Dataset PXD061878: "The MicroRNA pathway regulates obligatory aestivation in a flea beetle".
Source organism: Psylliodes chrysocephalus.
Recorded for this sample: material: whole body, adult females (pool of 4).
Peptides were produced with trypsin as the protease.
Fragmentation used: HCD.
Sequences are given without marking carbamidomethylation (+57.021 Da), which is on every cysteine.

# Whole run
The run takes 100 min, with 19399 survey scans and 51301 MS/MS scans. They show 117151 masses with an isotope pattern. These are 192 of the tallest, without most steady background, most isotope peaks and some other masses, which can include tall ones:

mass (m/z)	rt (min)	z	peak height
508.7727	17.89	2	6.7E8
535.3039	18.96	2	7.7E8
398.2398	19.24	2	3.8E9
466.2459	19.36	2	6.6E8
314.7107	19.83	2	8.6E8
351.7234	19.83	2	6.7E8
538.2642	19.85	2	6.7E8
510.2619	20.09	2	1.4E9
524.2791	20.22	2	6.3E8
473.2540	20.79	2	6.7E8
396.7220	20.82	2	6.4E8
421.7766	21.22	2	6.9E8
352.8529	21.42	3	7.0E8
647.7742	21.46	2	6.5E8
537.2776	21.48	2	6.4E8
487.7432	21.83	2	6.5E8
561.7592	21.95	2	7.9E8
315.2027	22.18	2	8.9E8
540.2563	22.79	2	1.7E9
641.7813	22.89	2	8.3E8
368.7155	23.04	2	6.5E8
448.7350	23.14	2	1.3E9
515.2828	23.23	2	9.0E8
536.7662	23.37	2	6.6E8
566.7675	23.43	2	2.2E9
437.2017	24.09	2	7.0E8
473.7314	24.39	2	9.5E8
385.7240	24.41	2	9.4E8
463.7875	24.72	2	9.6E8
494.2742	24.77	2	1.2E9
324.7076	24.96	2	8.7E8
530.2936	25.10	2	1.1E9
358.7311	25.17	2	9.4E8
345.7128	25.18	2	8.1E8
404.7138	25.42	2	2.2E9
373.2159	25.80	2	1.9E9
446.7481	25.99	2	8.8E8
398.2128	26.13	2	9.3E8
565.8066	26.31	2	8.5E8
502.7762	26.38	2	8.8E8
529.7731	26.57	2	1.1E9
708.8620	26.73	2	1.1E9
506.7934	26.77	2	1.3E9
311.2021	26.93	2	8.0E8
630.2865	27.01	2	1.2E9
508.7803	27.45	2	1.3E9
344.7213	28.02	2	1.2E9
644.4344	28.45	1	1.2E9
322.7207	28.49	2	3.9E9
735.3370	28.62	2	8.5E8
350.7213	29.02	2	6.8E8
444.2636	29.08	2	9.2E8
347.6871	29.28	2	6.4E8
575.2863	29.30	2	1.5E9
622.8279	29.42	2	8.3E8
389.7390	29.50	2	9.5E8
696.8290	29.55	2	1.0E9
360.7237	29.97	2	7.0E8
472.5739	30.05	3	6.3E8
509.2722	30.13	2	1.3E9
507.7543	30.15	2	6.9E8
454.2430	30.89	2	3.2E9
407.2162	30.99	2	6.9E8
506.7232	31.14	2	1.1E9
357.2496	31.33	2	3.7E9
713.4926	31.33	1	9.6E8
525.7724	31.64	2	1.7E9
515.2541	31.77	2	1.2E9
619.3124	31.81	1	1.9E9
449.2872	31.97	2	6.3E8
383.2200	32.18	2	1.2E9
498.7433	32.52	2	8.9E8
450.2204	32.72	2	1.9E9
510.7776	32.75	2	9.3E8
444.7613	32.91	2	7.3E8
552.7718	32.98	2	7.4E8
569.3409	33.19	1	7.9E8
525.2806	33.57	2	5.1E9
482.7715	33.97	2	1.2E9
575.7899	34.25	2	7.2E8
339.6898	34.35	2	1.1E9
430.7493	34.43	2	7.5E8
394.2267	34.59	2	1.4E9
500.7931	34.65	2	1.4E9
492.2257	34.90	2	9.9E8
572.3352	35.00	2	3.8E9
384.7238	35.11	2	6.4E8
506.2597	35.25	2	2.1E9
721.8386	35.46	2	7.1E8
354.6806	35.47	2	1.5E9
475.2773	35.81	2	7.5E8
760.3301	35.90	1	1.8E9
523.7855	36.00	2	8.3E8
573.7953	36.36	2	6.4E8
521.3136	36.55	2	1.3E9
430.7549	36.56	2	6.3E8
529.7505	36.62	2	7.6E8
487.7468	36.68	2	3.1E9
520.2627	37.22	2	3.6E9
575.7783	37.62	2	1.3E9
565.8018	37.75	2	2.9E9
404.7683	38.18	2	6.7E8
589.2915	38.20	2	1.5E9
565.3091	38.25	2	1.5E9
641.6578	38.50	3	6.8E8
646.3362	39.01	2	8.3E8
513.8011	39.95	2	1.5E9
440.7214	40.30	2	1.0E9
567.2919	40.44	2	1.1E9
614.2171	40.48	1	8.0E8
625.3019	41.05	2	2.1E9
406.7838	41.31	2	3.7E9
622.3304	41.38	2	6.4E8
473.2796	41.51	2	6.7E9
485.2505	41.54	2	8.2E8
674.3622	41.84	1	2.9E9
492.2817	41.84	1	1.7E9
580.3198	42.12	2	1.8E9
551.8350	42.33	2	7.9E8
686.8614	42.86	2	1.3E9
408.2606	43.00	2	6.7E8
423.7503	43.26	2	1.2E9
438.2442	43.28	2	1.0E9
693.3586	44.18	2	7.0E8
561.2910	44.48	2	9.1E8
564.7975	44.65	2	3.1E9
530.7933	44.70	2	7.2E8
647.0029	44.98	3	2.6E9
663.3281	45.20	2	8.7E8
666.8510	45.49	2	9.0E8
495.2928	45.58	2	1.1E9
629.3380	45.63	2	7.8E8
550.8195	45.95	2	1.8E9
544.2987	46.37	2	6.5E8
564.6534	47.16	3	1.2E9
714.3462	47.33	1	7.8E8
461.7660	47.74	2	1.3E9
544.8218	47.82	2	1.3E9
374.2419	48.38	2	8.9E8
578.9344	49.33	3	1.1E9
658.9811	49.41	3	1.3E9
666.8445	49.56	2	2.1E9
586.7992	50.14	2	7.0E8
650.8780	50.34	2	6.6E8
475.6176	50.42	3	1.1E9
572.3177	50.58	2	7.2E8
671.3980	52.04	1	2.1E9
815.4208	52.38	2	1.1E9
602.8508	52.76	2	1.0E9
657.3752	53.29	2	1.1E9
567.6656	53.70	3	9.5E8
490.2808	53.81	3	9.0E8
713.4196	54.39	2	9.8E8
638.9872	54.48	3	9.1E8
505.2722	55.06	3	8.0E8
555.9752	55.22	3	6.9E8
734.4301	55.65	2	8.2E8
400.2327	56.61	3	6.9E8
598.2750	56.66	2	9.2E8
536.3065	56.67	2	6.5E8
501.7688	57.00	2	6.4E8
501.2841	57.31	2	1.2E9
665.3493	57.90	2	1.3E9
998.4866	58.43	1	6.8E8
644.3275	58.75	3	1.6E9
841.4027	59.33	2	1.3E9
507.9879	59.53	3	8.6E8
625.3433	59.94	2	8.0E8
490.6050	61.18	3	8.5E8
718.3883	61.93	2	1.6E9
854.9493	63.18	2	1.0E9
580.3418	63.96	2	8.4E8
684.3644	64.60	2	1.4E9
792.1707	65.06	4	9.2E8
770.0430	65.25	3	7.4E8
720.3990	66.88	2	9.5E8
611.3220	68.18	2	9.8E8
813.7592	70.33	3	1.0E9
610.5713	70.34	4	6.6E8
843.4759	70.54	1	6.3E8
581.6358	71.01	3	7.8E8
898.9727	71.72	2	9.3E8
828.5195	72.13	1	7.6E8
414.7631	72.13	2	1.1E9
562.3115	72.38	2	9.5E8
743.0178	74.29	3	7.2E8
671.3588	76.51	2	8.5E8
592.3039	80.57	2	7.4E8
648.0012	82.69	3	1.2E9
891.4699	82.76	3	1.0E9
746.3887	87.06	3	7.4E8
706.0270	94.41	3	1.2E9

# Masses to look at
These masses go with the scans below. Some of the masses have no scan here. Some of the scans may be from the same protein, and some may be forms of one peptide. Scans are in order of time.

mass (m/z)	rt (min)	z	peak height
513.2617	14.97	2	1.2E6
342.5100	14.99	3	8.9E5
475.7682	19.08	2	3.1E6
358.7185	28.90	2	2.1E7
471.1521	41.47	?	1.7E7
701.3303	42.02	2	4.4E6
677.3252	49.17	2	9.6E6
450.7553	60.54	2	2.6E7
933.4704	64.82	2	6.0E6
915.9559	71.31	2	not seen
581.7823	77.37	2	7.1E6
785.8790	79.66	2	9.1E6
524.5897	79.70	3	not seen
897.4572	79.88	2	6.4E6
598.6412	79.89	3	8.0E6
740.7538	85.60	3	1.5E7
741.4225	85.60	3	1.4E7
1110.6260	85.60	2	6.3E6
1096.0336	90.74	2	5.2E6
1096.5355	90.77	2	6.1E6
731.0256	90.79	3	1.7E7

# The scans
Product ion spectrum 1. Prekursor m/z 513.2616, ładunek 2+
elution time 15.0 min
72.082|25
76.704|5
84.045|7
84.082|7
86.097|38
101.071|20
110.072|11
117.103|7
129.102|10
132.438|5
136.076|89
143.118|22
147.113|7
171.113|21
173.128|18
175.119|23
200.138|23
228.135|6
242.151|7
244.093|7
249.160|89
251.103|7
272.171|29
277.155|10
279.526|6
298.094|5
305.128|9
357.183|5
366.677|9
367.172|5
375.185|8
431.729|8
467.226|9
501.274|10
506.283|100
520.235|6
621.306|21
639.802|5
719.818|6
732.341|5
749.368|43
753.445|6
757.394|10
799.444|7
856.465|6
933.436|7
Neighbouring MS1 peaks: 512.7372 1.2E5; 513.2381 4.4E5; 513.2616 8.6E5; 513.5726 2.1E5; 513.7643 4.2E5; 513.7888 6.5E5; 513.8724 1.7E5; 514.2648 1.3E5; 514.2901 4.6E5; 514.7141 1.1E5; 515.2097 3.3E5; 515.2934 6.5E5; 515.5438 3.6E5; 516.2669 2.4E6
Fragment annotation:
175.119: y1
272.171: y2
506.283: y4
621.306: y5
749.368: y6
375.185: y6++
431.729: y7++
277.155: b2
520.235: b4
732.341: y6-NH3
366.677: y6-NH3++
249.160: a2
242.151: internal LQ
244.093: internal QD
84.045: imm. Q-NH3
86.097: imm. L/I
101.071: imm. Q
110.072: imm. H
136.076: imm. Y
Best match: YLQDPHPR (secure, 99%)
Source protein: Uncharacterized protein (PSYICH_LOCUS3710, A0A9P0CPN2)

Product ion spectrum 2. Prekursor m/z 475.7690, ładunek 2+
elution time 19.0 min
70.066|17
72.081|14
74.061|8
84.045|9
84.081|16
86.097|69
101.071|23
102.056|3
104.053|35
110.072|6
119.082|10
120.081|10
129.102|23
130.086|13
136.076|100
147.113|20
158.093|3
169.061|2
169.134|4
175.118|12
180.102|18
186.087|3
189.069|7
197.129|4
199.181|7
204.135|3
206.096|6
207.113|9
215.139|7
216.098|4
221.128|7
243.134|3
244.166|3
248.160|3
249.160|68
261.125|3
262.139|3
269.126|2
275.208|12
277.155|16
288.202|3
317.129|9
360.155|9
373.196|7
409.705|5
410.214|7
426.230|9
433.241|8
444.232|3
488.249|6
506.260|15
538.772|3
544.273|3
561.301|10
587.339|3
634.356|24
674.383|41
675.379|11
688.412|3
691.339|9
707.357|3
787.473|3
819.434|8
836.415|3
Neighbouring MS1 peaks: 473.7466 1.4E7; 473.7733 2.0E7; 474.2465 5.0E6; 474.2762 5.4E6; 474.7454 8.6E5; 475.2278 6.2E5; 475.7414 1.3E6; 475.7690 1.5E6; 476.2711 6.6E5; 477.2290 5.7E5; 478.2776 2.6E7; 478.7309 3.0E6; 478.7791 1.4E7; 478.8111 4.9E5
Fragment annotation:
147.113: y1
248.160: y2
433.241: y4
561.301: y5
674.383: y6
787.473: y7
277.155: b2
129.102: y1-H2O
130.086: y1-NH3
544.273: y5-NH3
249.160: a2
158.093: internal NA-CO
186.087: internal NA
74.061: imm. T
84.045: imm. Q-NH3
84.081: imm. K-NH3
86.097: imm. L/I
101.071: imm. Q
136.076: imm. Y
Best match: YIIQNATK (secure, 99%)
Source protein: Uncharacterized protein (PSYICH_LOCUS3710, A0A9P0CPN2)

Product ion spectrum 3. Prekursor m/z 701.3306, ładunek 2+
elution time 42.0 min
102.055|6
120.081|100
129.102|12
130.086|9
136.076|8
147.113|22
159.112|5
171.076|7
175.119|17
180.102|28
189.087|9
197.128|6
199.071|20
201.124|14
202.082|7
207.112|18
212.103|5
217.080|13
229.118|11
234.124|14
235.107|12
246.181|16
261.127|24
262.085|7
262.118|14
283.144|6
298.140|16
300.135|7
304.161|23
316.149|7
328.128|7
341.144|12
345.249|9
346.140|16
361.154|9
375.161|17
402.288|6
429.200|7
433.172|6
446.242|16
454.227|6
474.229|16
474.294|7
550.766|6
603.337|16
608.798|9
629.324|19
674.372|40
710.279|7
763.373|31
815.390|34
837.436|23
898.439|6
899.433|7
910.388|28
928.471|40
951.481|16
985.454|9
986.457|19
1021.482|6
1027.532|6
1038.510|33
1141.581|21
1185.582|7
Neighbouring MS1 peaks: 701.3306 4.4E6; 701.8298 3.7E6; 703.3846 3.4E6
Fragment annotation:
147.113: y1
246.181: y2
345.249: y3
474.294: y4
603.337: y5
674.372: y6
837.436: y7
951.481: y8
1038.510: y9
1185.582: y10
217.080: b2
129.102: y1-H2O
130.086: y1-NH3
1021.482: y9-NH3
199.071: b2-H2O
346.140: b3-H2O
433.172: b4-H2O
710.279: b6-H2O
102.055: a1
189.087: a2
429.200: internal AEEV
120.081: imm. F
136.076: imm. Y
Best match: ESFSNYAEEVVK (secure, 99%)
Source protein: Uncharacterized protein (PSYICH_LOCUS3710, A0A9P0CPN2)
Probable second peptide in the scan: IM(ox)NVIGEPIDER (2+), giving y1 175.119, b2 261.127, y2 304.161, y5 629.324, y7 815.390, y8 928.471, y10 1141.581

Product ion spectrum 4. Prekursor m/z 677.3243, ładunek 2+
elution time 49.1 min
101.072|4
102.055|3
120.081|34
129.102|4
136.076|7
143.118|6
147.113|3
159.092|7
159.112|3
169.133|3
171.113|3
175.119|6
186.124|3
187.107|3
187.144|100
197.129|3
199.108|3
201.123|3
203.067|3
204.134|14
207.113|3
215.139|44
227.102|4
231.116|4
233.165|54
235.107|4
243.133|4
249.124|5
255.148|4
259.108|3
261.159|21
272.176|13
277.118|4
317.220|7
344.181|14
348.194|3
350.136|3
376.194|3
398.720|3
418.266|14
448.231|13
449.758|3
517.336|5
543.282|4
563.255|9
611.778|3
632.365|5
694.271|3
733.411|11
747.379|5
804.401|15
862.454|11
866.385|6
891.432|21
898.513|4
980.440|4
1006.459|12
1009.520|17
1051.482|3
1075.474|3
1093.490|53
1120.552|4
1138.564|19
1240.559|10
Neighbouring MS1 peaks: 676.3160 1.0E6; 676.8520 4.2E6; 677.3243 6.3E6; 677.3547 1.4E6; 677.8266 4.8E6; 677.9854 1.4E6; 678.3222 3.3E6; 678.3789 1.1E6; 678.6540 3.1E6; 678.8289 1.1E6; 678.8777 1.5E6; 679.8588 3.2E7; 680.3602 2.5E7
Fragment annotation:
175.119: y1
448.231: y3
563.255: y4
747.379: y6
804.401: y7
891.432: y8
1006.459: y9
1093.490: y10
1240.559: y11
261.159: b2
348.194: b3
1075.474: y10-H2O
611.778: y11-H2O++
233.165: a2
203.067: internal SD
207.113: internal FS-CO
235.107: internal FS
350.136: internal FSD
120.081: imm. F
159.092: imm. W
Best match: IFSDSGALDSWR (secure, 99%)
Source protein: Uncharacterized protein (PSYICH_LOCUS3710, A0A9P0CPN2)
Probable second peptide in the scan: TLEFETDVTIGK (2+), giving y1 147.113, y2 204.134, b2 215.139, y3 317.220, b3 344.181, y4 418.266, y5 517.336, y6 632.365, y7 733.411, y8 862.454, y9 1009.520, y10 1138.564

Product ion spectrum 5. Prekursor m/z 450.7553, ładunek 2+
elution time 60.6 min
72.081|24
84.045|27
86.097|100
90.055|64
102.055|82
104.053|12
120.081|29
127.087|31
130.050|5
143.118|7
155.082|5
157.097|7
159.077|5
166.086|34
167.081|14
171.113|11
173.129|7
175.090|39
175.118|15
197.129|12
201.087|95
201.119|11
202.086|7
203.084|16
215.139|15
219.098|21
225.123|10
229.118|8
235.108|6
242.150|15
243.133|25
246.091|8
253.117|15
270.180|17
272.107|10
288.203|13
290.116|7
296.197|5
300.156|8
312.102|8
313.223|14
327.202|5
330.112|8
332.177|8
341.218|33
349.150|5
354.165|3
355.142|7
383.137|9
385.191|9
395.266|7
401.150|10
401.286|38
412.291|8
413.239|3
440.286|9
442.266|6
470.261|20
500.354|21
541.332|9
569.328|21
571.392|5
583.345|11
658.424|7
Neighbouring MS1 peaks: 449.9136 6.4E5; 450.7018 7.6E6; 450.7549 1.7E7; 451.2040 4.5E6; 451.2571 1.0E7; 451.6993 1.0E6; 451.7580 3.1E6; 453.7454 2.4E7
Fragment annotation:
175.118: y1
288.203: y2
401.286: y3
500.354: y4
571.392: y5
658.424: y6
330.112: b3
401.150: b4
312.102: b3-H2O
383.137: b4-H2O
84.045: a1
272.107: internal MSA-H2O
290.116: internal MSA
72.081: imm. V
86.097: imm. L/I
104.053: imm. M
Best match: (pyro)-QMSAVLLR (probable, 90%)
Source protein: Uncharacterized protein (PSYICH_LOCUS3710, A0A9P0CPN2)

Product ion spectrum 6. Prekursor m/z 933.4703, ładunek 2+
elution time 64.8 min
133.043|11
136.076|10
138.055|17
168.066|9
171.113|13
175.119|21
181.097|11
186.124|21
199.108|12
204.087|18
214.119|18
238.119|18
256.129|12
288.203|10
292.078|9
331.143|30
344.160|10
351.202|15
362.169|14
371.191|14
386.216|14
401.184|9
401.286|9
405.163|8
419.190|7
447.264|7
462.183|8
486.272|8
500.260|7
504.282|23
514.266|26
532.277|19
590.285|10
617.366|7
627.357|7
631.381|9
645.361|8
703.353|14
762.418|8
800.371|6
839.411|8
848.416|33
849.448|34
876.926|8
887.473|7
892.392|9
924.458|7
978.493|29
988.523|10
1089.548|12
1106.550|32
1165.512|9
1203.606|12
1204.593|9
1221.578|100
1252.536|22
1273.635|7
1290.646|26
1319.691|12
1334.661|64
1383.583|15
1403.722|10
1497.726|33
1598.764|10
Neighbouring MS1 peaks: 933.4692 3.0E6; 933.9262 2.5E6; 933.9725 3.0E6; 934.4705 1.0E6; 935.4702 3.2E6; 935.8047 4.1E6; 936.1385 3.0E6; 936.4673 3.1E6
Fragment annotation:
175.119: y1
288.203: y2
401.286: y3
631.381: y5
762.418: y6
849.448: y7
978.493: y8
1106.550: y9
1221.578: y10
1334.661: y11
1497.726: y12
1598.764: y13
848.416: y14++
876.926: y15++
171.113: b2
532.277: b5
645.361: b6
839.411: y14-H2O++
351.202: b4-H2O
514.266: b5-H2O
504.282: a5
617.366: a6
924.458: precursor-H2O++
181.097: internal PT-H2O
199.108: internal PT
238.119: internal GPT-H2O
256.129: internal GPT
344.160: internal PTY-H2O
362.169: internal PTY
419.190: internal GPTY
590.285: internal PTYID
136.076: imm. Y
Best match: LGPTYIDQESMTEILR (secure, 99%)
Source protein: Uncharacterized protein (PSYICH_LOCUS3710, A0A9P0CPN2)

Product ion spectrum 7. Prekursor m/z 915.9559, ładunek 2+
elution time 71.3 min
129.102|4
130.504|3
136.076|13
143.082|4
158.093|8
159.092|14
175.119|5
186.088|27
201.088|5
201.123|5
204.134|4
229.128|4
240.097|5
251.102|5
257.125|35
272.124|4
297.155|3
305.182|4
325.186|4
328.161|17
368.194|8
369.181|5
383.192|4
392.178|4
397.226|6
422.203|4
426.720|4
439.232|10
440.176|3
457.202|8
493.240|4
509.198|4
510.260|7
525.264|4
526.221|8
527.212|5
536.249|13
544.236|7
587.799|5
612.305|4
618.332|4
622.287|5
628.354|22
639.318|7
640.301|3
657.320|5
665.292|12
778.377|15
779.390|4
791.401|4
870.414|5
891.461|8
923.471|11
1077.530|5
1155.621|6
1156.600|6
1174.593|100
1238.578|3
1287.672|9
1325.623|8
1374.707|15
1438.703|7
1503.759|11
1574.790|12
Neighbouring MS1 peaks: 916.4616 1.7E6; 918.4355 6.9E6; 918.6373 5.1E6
Fragment annotation:
204.134: y2
305.182: y3
536.249: y5
665.292: y6
778.377: y7
891.461: y8
1077.530: y9
1174.593: y10
587.799: y10++
1287.672: y11
1374.707: y12
1503.759: y13
1574.790: y14
186.088: b2
257.125: b3
328.161: b4
457.202: b5
544.236: b6
657.320: b7
129.102: y1-H2O
779.390: y14-NH3++
240.097: b3-NH3
440.176: b5-NH3
526.221: b6-H2O
527.212: b6-NH3
158.093: a2
229.128: a3
143.082: internal AA
201.088: internal AE
201.123: internal SL
272.124: internal AAE
397.226: internal LPW
159.092: imm. W
Best match: NAAAESLPWLLECATGK (secure, 99%)
Source protein: Uncharacterized protein (PSYICH_LOCUS3710, A0A9P0CPN2)

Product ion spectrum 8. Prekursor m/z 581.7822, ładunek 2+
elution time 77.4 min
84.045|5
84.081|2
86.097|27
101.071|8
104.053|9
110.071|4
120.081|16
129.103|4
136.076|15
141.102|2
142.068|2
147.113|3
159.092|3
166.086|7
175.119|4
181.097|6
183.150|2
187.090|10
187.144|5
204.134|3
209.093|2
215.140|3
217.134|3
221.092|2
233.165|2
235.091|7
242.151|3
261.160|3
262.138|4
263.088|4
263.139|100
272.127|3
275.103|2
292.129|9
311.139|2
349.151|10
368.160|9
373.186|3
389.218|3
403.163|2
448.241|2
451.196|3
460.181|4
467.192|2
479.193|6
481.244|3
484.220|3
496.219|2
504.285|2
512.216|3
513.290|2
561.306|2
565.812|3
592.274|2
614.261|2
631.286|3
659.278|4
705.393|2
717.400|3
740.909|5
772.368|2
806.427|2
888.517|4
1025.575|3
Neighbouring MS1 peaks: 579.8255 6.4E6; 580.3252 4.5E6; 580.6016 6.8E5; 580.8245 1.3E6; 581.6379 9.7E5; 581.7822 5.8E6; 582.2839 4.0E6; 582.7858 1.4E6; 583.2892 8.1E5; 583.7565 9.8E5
Fragment annotation:
166.086: y1
263.139: y2
504.285: y4
292.129: b2
349.151: b3
512.216: b4
659.278: b5
772.368: b6
373.186: y3-H2O
275.103: b2-NH3
484.220: a4
631.286: a5
221.092: internal GY
233.165: internal FL-CO
242.151: internal LQ
261.160: internal FL
311.139: internal YF
368.160: internal GYF
389.218: internal FLQ
481.244: internal GYFL
496.219: internal QGYF
84.045: imm. Q-NH3
86.097: imm. L/I
101.071: imm. Q
120.081: imm. F
136.076: imm. Y
Best match: YQGYFLQPF (secure, 99%)
Source protein: Uncharacterized protein (PSYICH_LOCUS3710, A0A9P0CPN2)

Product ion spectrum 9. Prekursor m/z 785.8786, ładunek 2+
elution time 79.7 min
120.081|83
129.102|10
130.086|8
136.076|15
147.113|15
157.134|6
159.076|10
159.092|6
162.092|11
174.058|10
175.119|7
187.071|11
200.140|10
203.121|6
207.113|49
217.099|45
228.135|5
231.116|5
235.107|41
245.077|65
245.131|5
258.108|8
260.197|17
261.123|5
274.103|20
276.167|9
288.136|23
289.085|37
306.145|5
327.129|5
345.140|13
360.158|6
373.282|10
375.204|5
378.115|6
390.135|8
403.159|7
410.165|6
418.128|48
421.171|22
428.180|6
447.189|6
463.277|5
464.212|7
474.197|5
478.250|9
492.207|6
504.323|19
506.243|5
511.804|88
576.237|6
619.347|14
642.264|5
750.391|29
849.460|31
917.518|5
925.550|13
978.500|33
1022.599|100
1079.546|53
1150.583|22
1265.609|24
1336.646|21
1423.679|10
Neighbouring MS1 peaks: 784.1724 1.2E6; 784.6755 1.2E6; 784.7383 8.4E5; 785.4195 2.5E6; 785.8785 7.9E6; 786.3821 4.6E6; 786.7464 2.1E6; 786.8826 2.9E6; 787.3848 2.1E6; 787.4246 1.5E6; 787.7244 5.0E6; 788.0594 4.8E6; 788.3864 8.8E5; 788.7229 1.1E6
Fragment annotation:
147.113: y1
260.197: y2
373.282: y3
504.323: y4
619.347: y5
750.391: y6
849.460: y7
978.500: y8
1079.546: y9
1150.583: y10
1265.609: y11
1336.646: y12
1423.679: y13
235.107: b2
306.145: b3
421.171: b4
492.207: b5
129.102: y1-H2O
130.086: y1-NH3
217.099: b2-H2O
288.136: b3-H2O
403.159: b4-H2O
474.197: b5-H2O
207.113: a2
464.212: a5
159.076: internal SA
187.071: internal AD
203.121: internal VM-CO
231.116: internal VM
245.131: internal ML
258.108: internal ADA
274.103: internal SAD
345.140: internal SADA
360.158: internal EVM
378.115: internal MDM
120.081: imm. F
Best match: FSADATEVMDMLLK (secure, 99%)
Source protein: Uncharacterized protein (PSYICH_LOCUS3710, A0A9P0CPN2)

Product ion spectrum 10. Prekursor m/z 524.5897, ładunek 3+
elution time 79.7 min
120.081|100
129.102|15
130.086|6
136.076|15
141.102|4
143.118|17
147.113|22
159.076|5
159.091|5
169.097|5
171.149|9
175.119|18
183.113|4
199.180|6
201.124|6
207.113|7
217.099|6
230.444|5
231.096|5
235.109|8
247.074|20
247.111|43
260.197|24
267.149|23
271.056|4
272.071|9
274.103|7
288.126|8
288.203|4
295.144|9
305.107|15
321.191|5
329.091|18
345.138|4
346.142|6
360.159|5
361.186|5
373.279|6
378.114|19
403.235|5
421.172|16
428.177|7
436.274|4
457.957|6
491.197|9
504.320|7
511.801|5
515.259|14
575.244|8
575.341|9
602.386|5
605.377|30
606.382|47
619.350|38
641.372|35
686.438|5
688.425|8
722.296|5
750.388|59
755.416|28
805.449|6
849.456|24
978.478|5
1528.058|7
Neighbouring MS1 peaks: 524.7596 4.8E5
Fragment annotation:
147.113: y1
260.197: y2
373.279: y3
504.320: y4
619.350: y5
750.388: y6
849.456: y7
235.109: b2
421.172: b4
722.296: b7
129.102: y1-H2O
130.086: y1-NH3
217.099: b2-H2O
575.244: b6-H2O
207.113: a2
274.103: internal SAD
345.138: internal SADA
346.142: internal VMD
360.159: internal EVM
378.114: internal MDM
491.197: internal MDML
120.081: imm. F
Best match: FSADATEVMDMLLK isolated at M+1 (secure, 99%)
Source protein: Uncharacterized protein (PSYICH_LOCUS3710, A0A9P0CPN2)

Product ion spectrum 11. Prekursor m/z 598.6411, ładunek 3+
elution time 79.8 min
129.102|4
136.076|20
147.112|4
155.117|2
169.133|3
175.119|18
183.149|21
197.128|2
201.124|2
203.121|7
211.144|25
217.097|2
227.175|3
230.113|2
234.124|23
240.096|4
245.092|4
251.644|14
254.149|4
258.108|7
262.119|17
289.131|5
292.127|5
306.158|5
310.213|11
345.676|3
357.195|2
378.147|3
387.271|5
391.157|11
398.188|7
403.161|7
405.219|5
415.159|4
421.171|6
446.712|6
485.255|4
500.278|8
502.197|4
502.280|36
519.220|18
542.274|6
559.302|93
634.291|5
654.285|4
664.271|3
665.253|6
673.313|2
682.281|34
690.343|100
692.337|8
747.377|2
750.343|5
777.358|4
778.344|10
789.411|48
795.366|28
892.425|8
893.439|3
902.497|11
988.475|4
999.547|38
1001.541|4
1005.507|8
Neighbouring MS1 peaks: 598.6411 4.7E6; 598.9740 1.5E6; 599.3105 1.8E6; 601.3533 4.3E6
Fragment annotation:
175.119: y1
306.158: y2
502.280: y4
251.644: y4++
559.302: y5
690.343: y6
345.676: y6++
789.411: y7
902.497: y8
999.547: y9
500.278: y9++
262.119: b2
391.157: b3
519.220: b4
682.281: b5
795.366: b6
892.425: b7
1005.507: b8
289.131: y2-NH3
485.255: y4-NH3
542.274: y5-NH3
673.313: y6-NH3
245.092: b2-NH3
502.197: b4-NH3
664.271: b5-H2O
665.253: b5-NH3
777.358: b6-H2O
778.344: b6-NH3
988.475: b8-NH3
234.124: a2
654.285: a5
169.133: internal PV-CO
183.149: internal LP-CO
197.128: internal PV
211.144: internal LP
230.113: internal EQ-CO
240.096: internal EQ-H2O
254.149: internal GPV
258.108: internal EQ
292.127: internal QY
310.213: internal PLV
403.161: internal EQY-H2O
421.171: internal EQY
136.076: imm. Y
Best match: NFEQYLPLVMGPVMR (secure, 99%)
Source protein: Uncharacterized protein (PSYICH_LOCUS3710, A0A9P0CPN2)

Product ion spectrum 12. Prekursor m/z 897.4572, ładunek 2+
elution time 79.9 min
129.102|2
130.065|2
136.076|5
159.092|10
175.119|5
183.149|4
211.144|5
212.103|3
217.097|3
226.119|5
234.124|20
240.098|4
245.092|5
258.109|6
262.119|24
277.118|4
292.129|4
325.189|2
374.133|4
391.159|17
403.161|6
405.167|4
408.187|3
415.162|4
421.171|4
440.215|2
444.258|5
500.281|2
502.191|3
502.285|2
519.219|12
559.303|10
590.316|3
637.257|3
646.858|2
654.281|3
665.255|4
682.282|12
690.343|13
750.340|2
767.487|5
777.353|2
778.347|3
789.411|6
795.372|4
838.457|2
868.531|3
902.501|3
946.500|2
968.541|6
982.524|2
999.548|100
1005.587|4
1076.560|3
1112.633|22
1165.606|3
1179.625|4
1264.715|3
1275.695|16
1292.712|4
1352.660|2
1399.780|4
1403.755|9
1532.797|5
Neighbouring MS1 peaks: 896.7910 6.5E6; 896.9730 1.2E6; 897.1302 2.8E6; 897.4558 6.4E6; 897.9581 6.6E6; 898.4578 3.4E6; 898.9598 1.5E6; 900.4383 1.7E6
The same neutral mass as scan 11, in a different charge state and at about the same time. The peaks in common include scan 11's y1, y4, y5, y6, y7, y8, y9 and y9++.
Fragment annotation:
175.119: y1
502.285: y4
559.303: y5
690.343: y6
789.411: y7
902.501: y8
999.548: y9
500.281: y9++
1112.633: y10
1275.695: y11
1403.755: y12
1532.797: y13
262.119: b2
391.159: b3
519.219: b4
682.282: b5
795.372: b6
982.524: y9-NH3
245.092: b2-NH3
374.133: b3-NH3
502.191: b4-NH3
665.255: b5-NH3
777.353: b6-H2O
778.347: b6-NH3
234.124: a2
183.149: internal LP-CO
211.144: internal LP
240.098: internal EQ-H2O
258.109: internal EQ
277.118: internal FE
292.129: internal QY
403.161: internal EQY-H2O
421.171: internal EQY
136.076: imm. Y
Best match: NFEQYLPLVMGPVMR (secure, 99%)
Source protein: Uncharacterized protein (PSYICH_LOCUS3710, A0A9P0CPN2)

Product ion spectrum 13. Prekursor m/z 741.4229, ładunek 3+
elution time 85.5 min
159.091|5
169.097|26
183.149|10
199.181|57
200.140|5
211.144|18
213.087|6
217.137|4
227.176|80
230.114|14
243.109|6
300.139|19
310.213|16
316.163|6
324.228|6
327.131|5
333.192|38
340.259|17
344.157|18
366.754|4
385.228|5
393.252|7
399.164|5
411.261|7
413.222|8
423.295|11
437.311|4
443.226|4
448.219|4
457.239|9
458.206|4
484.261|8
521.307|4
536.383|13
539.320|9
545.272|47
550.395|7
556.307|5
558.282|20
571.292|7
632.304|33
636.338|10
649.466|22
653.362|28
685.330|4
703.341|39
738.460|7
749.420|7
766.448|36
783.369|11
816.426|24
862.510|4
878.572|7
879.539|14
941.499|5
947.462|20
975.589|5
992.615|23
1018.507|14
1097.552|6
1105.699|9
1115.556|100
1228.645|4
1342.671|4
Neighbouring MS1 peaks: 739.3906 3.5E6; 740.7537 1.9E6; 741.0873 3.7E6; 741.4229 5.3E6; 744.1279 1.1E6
Fragment annotation:
333.192: y2
448.219: y3
545.272: y4
632.304: y5
703.341: y6
816.426: y7
947.462: y8
1018.507: y9
1115.556: y10
558.282: y10++
1228.645: y11
1342.671: y12
227.176: b2
340.259: b3
437.311: b4
550.395: b5
649.466: b6
878.572: b8
992.615: b9
1105.699: b10
316.163: y2-NH3
685.330: y6-H2O
1097.552: y10-H2O
975.589: b9-NH3
199.181: a2
169.097: internal PA
183.149: internal LP-CO
211.144: internal LP
213.087: internal PD
230.114: internal TQ
243.109: internal QN
300.139: internal PAM
310.213: internal PLV
324.228: internal ILP
344.157: internal TQN
399.164: internal PDW
411.261: internal PLVT
413.222: internal IPAM
423.295: internal LPLV
443.226: internal VTQN
457.239: internal TQNI
484.261: internal PAMLA
539.320: internal PLVTQ
571.292: internal PAMLAS
653.362: internal PLVTQN
159.091: imm. W
Best match: IILPLVTQNIPAMLASPDWK isolated at M+2 (secure, 99%)
Source protein: Uncharacterized protein (PSYICH_LOCUS3710, A0A9P0CPN2)

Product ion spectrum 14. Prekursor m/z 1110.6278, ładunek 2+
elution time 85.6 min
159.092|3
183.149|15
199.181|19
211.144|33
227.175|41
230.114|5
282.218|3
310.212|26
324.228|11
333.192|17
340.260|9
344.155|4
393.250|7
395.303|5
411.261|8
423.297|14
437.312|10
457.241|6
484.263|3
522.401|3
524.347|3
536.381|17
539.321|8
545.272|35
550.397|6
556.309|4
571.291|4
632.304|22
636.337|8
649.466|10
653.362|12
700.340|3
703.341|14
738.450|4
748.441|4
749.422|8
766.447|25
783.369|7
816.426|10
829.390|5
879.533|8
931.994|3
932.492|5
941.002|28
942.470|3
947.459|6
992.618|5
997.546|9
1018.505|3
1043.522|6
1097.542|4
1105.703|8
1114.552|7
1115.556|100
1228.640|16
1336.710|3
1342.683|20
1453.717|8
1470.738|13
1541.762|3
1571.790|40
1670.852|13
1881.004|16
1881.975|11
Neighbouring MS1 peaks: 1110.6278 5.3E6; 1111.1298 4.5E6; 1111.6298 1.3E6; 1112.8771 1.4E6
Fragment annotation:
333.192: y2
545.272: y4
632.304: y5
703.341: y6
816.426: y7
947.459: y8
1018.505: y9
1115.556: y10
1228.640: y11
1342.683: y12
1470.738: y13
1571.790: y14
1670.852: y15
1881.004: y17
941.002: y17++
997.546: y18++
227.175: b2
340.260: b3
437.312: b4
550.397: b5
649.466: b6
992.618: b9
1105.703: b10
1097.542: y10-H2O
1453.717: y13-NH3
931.994: y17-H2O++
932.492: y17-NH3++
199.181: a2
522.401: a5
183.149: internal LP-CO
211.144: internal LP
230.114: internal TQ
310.212: internal PLV
324.228: internal ILP
344.155: internal TQN
411.261: internal PLVT
423.297: internal LPLV
457.241: internal TQNI
484.263: internal PAMLA
539.321: internal PLVTQ
571.291: internal PAMLAS
653.362: internal PLVTQN
159.092: imm. W
Best match: IILPLVTQNIPAMLASPDWK (secure, 99%)
Source protein: Uncharacterized protein (PSYICH_LOCUS3710, A0A9P0CPN2)
Probable second peptide in the scan: VVYGGGAAEIACSLAVAAQADQLATLEQYAYR (3+), giving y5 700.340, y6 829.390, y7 942.470, y8 1043.522, y9 1114.552, y13 1541.762

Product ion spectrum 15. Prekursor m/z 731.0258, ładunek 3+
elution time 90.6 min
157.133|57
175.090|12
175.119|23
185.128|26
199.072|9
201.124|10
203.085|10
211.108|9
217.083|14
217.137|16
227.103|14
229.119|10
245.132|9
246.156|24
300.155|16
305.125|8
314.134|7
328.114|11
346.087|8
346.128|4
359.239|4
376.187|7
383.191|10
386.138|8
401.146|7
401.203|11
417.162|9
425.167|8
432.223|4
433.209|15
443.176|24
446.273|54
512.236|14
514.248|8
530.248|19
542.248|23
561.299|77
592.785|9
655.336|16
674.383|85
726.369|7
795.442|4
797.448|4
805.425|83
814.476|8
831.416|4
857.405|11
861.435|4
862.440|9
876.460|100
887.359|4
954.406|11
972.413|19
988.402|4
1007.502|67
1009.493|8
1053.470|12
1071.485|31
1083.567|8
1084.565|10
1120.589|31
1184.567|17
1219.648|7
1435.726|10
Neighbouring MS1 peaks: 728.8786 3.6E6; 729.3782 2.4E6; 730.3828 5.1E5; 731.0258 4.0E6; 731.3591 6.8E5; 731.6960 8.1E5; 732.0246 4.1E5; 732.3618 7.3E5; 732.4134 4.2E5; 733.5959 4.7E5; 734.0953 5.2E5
Fragment annotation:
175.119: y1
246.156: y2
359.239: y3
446.273: y4
561.299: y5
674.383: y6
805.425: y7
876.460: y8
1007.502: y9
1120.589: y10
1219.648: y11
1435.726: y13
831.416: y15++
185.128: b2
300.155: b3
401.203: b4
530.248: b5
972.413: b9
1071.485: b10
1184.567: b11
383.191: b4-H2O
512.236: b5-H2O
954.406: b9-H2O
1053.470: b10-H2O
157.133: a2
175.090: internal MA-CO
199.072: internal DT-H2O
201.124: internal SL
203.085: internal MA
217.083: internal DT
217.137: internal LM-CO
227.103: internal EP
229.119: internal ID
245.132: internal LM
314.134: internal PES
443.176: internal DTEP
542.248: internal PESEV
Best match: AIDTEPESEVLMAMLDSLAR (secure, 99%)
Source protein: Uncharacterized protein (PSYICH_LOCUS3710, A0A9P0CPN2)

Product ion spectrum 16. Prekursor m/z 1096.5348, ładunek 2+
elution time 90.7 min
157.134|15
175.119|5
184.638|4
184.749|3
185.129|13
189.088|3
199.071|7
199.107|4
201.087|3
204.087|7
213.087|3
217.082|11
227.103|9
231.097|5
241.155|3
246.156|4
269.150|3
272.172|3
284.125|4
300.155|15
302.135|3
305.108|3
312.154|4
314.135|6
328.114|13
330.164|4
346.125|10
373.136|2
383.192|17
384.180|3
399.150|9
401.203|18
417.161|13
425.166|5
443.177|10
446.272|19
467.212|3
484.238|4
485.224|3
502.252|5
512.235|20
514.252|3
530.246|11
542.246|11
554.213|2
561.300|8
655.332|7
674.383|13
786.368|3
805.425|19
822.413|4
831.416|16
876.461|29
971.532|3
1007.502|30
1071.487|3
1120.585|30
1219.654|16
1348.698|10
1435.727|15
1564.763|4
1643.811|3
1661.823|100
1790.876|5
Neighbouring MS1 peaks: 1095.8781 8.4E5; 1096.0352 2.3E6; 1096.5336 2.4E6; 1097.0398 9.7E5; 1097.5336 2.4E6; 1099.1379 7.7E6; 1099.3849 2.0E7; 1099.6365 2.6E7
Fragment annotation:
175.119: y1
246.156: y2
446.272: y4
561.300: y5
674.383: y6
805.425: y7
876.461: y8
1007.502: y9
1120.585: y10
1219.654: y11
1348.698: y12
1435.727: y13
1564.763: y14
1661.823: y15
831.416: y15++
1790.876: y16
185.129: b2
300.155: b3
401.203: b4
530.246: b5
1071.487: b10
1643.811: y15-H2O
822.413: y15-H2O++
383.192: b4-H2O
512.235: b5-H2O
157.134: a2
502.252: a5
189.088: internal DT-CO
199.071: internal DT-H2O
199.107: internal EP-CO
213.087: internal TE-H2O
217.082: internal DT
227.103: internal EP
231.097: internal TE
312.154: internal IDT-H2O
314.135: internal PES
328.114: internal DTE-H2O
330.164: internal IDT
346.125: internal DTE
443.177: internal DTEP
542.246: internal PESEV
655.332: internal PESEVL
Best match: AIDTEPESEVLMAMLDSLAR isolated at M+1 (secure, 99%)
Source protein: Uncharacterized protein (PSYICH_LOCUS3710, A0A9P0CPN2)

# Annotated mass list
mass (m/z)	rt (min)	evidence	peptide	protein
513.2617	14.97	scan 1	YLQDPHPR	Uncharacterized protein (A0A9P0CPN2)
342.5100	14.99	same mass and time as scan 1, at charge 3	YLQDPHPR	Uncharacterized protein (A0A9P0CPN2)
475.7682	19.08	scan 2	YIIQNATK	Uncharacterized protein (A0A9P0CPN2)
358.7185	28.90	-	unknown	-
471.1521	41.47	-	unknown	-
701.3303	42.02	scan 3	ESFSNYAEEVVK	Uncharacterized protein (A0A9P0CPN2)
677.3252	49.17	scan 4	IFSDSGALDSWR	Uncharacterized protein (A0A9P0CPN2)
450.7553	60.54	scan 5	(pyro)-QMSAVLLR	Uncharacterized protein (A0A9P0CPN2)
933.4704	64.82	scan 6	LGPTYIDQESMTEILR	Uncharacterized protein (A0A9P0CPN2)
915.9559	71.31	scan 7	NAAAESLPWLLECATGK	Uncharacterized protein (A0A9P0CPN2)
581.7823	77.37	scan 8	YQGYFLQPF	Uncharacterized protein (A0A9P0CPN2)
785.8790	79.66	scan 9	FSADATEVMDMLLK	Uncharacterized protein (A0A9P0CPN2)
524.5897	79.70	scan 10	FSADATEVMDMLLK isolated at M+1	Uncharacterized protein (A0A9P0CPN2)
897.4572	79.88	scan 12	NFEQYLPLVMGPVMR	Uncharacterized protein (A0A9P0CPN2)
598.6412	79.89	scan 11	NFEQYLPLVMGPVMR	Uncharacterized protein (A0A9P0CPN2)
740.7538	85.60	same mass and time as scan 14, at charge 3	IILPLVTQNIPAMLASPDWK	Uncharacterized protein (A0A9P0CPN2)
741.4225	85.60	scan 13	IILPLVTQNIPAMLASPDWK isolated at M+2	Uncharacterized protein (A0A9P0CPN2)
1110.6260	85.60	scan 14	IILPLVTQNIPAMLASPDWK	Uncharacterized protein (A0A9P0CPN2)
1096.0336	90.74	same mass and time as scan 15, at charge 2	AIDTEPESEVLMAMLDSLAR	Uncharacterized protein (A0A9P0CPN2)
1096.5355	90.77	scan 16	AIDTEPESEVLMAMLDSLAR isolated at M+1	Uncharacterized protein (A0A9P0CPN2)
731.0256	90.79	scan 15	AIDTEPESEVLMAMLDSLAR	Uncharacterized protein (A0A9P0CPN2)

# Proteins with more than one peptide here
- Scans 1, 2, 3, 4, 5, 6, 7, 8, 9, 10, 11, 12, 13, 14, 15 and 16: 12 peptides of Uncharacterized protein (PSYICH_LOCUS3710, A0A9P0CPN2). These scans cover residues 30-37, 236-247, 326-345, 386-393, 519-526, 552-565, 597-611, 673-684, 700-716, 735-754, 759-774 and 881-889 of its 1079 residues.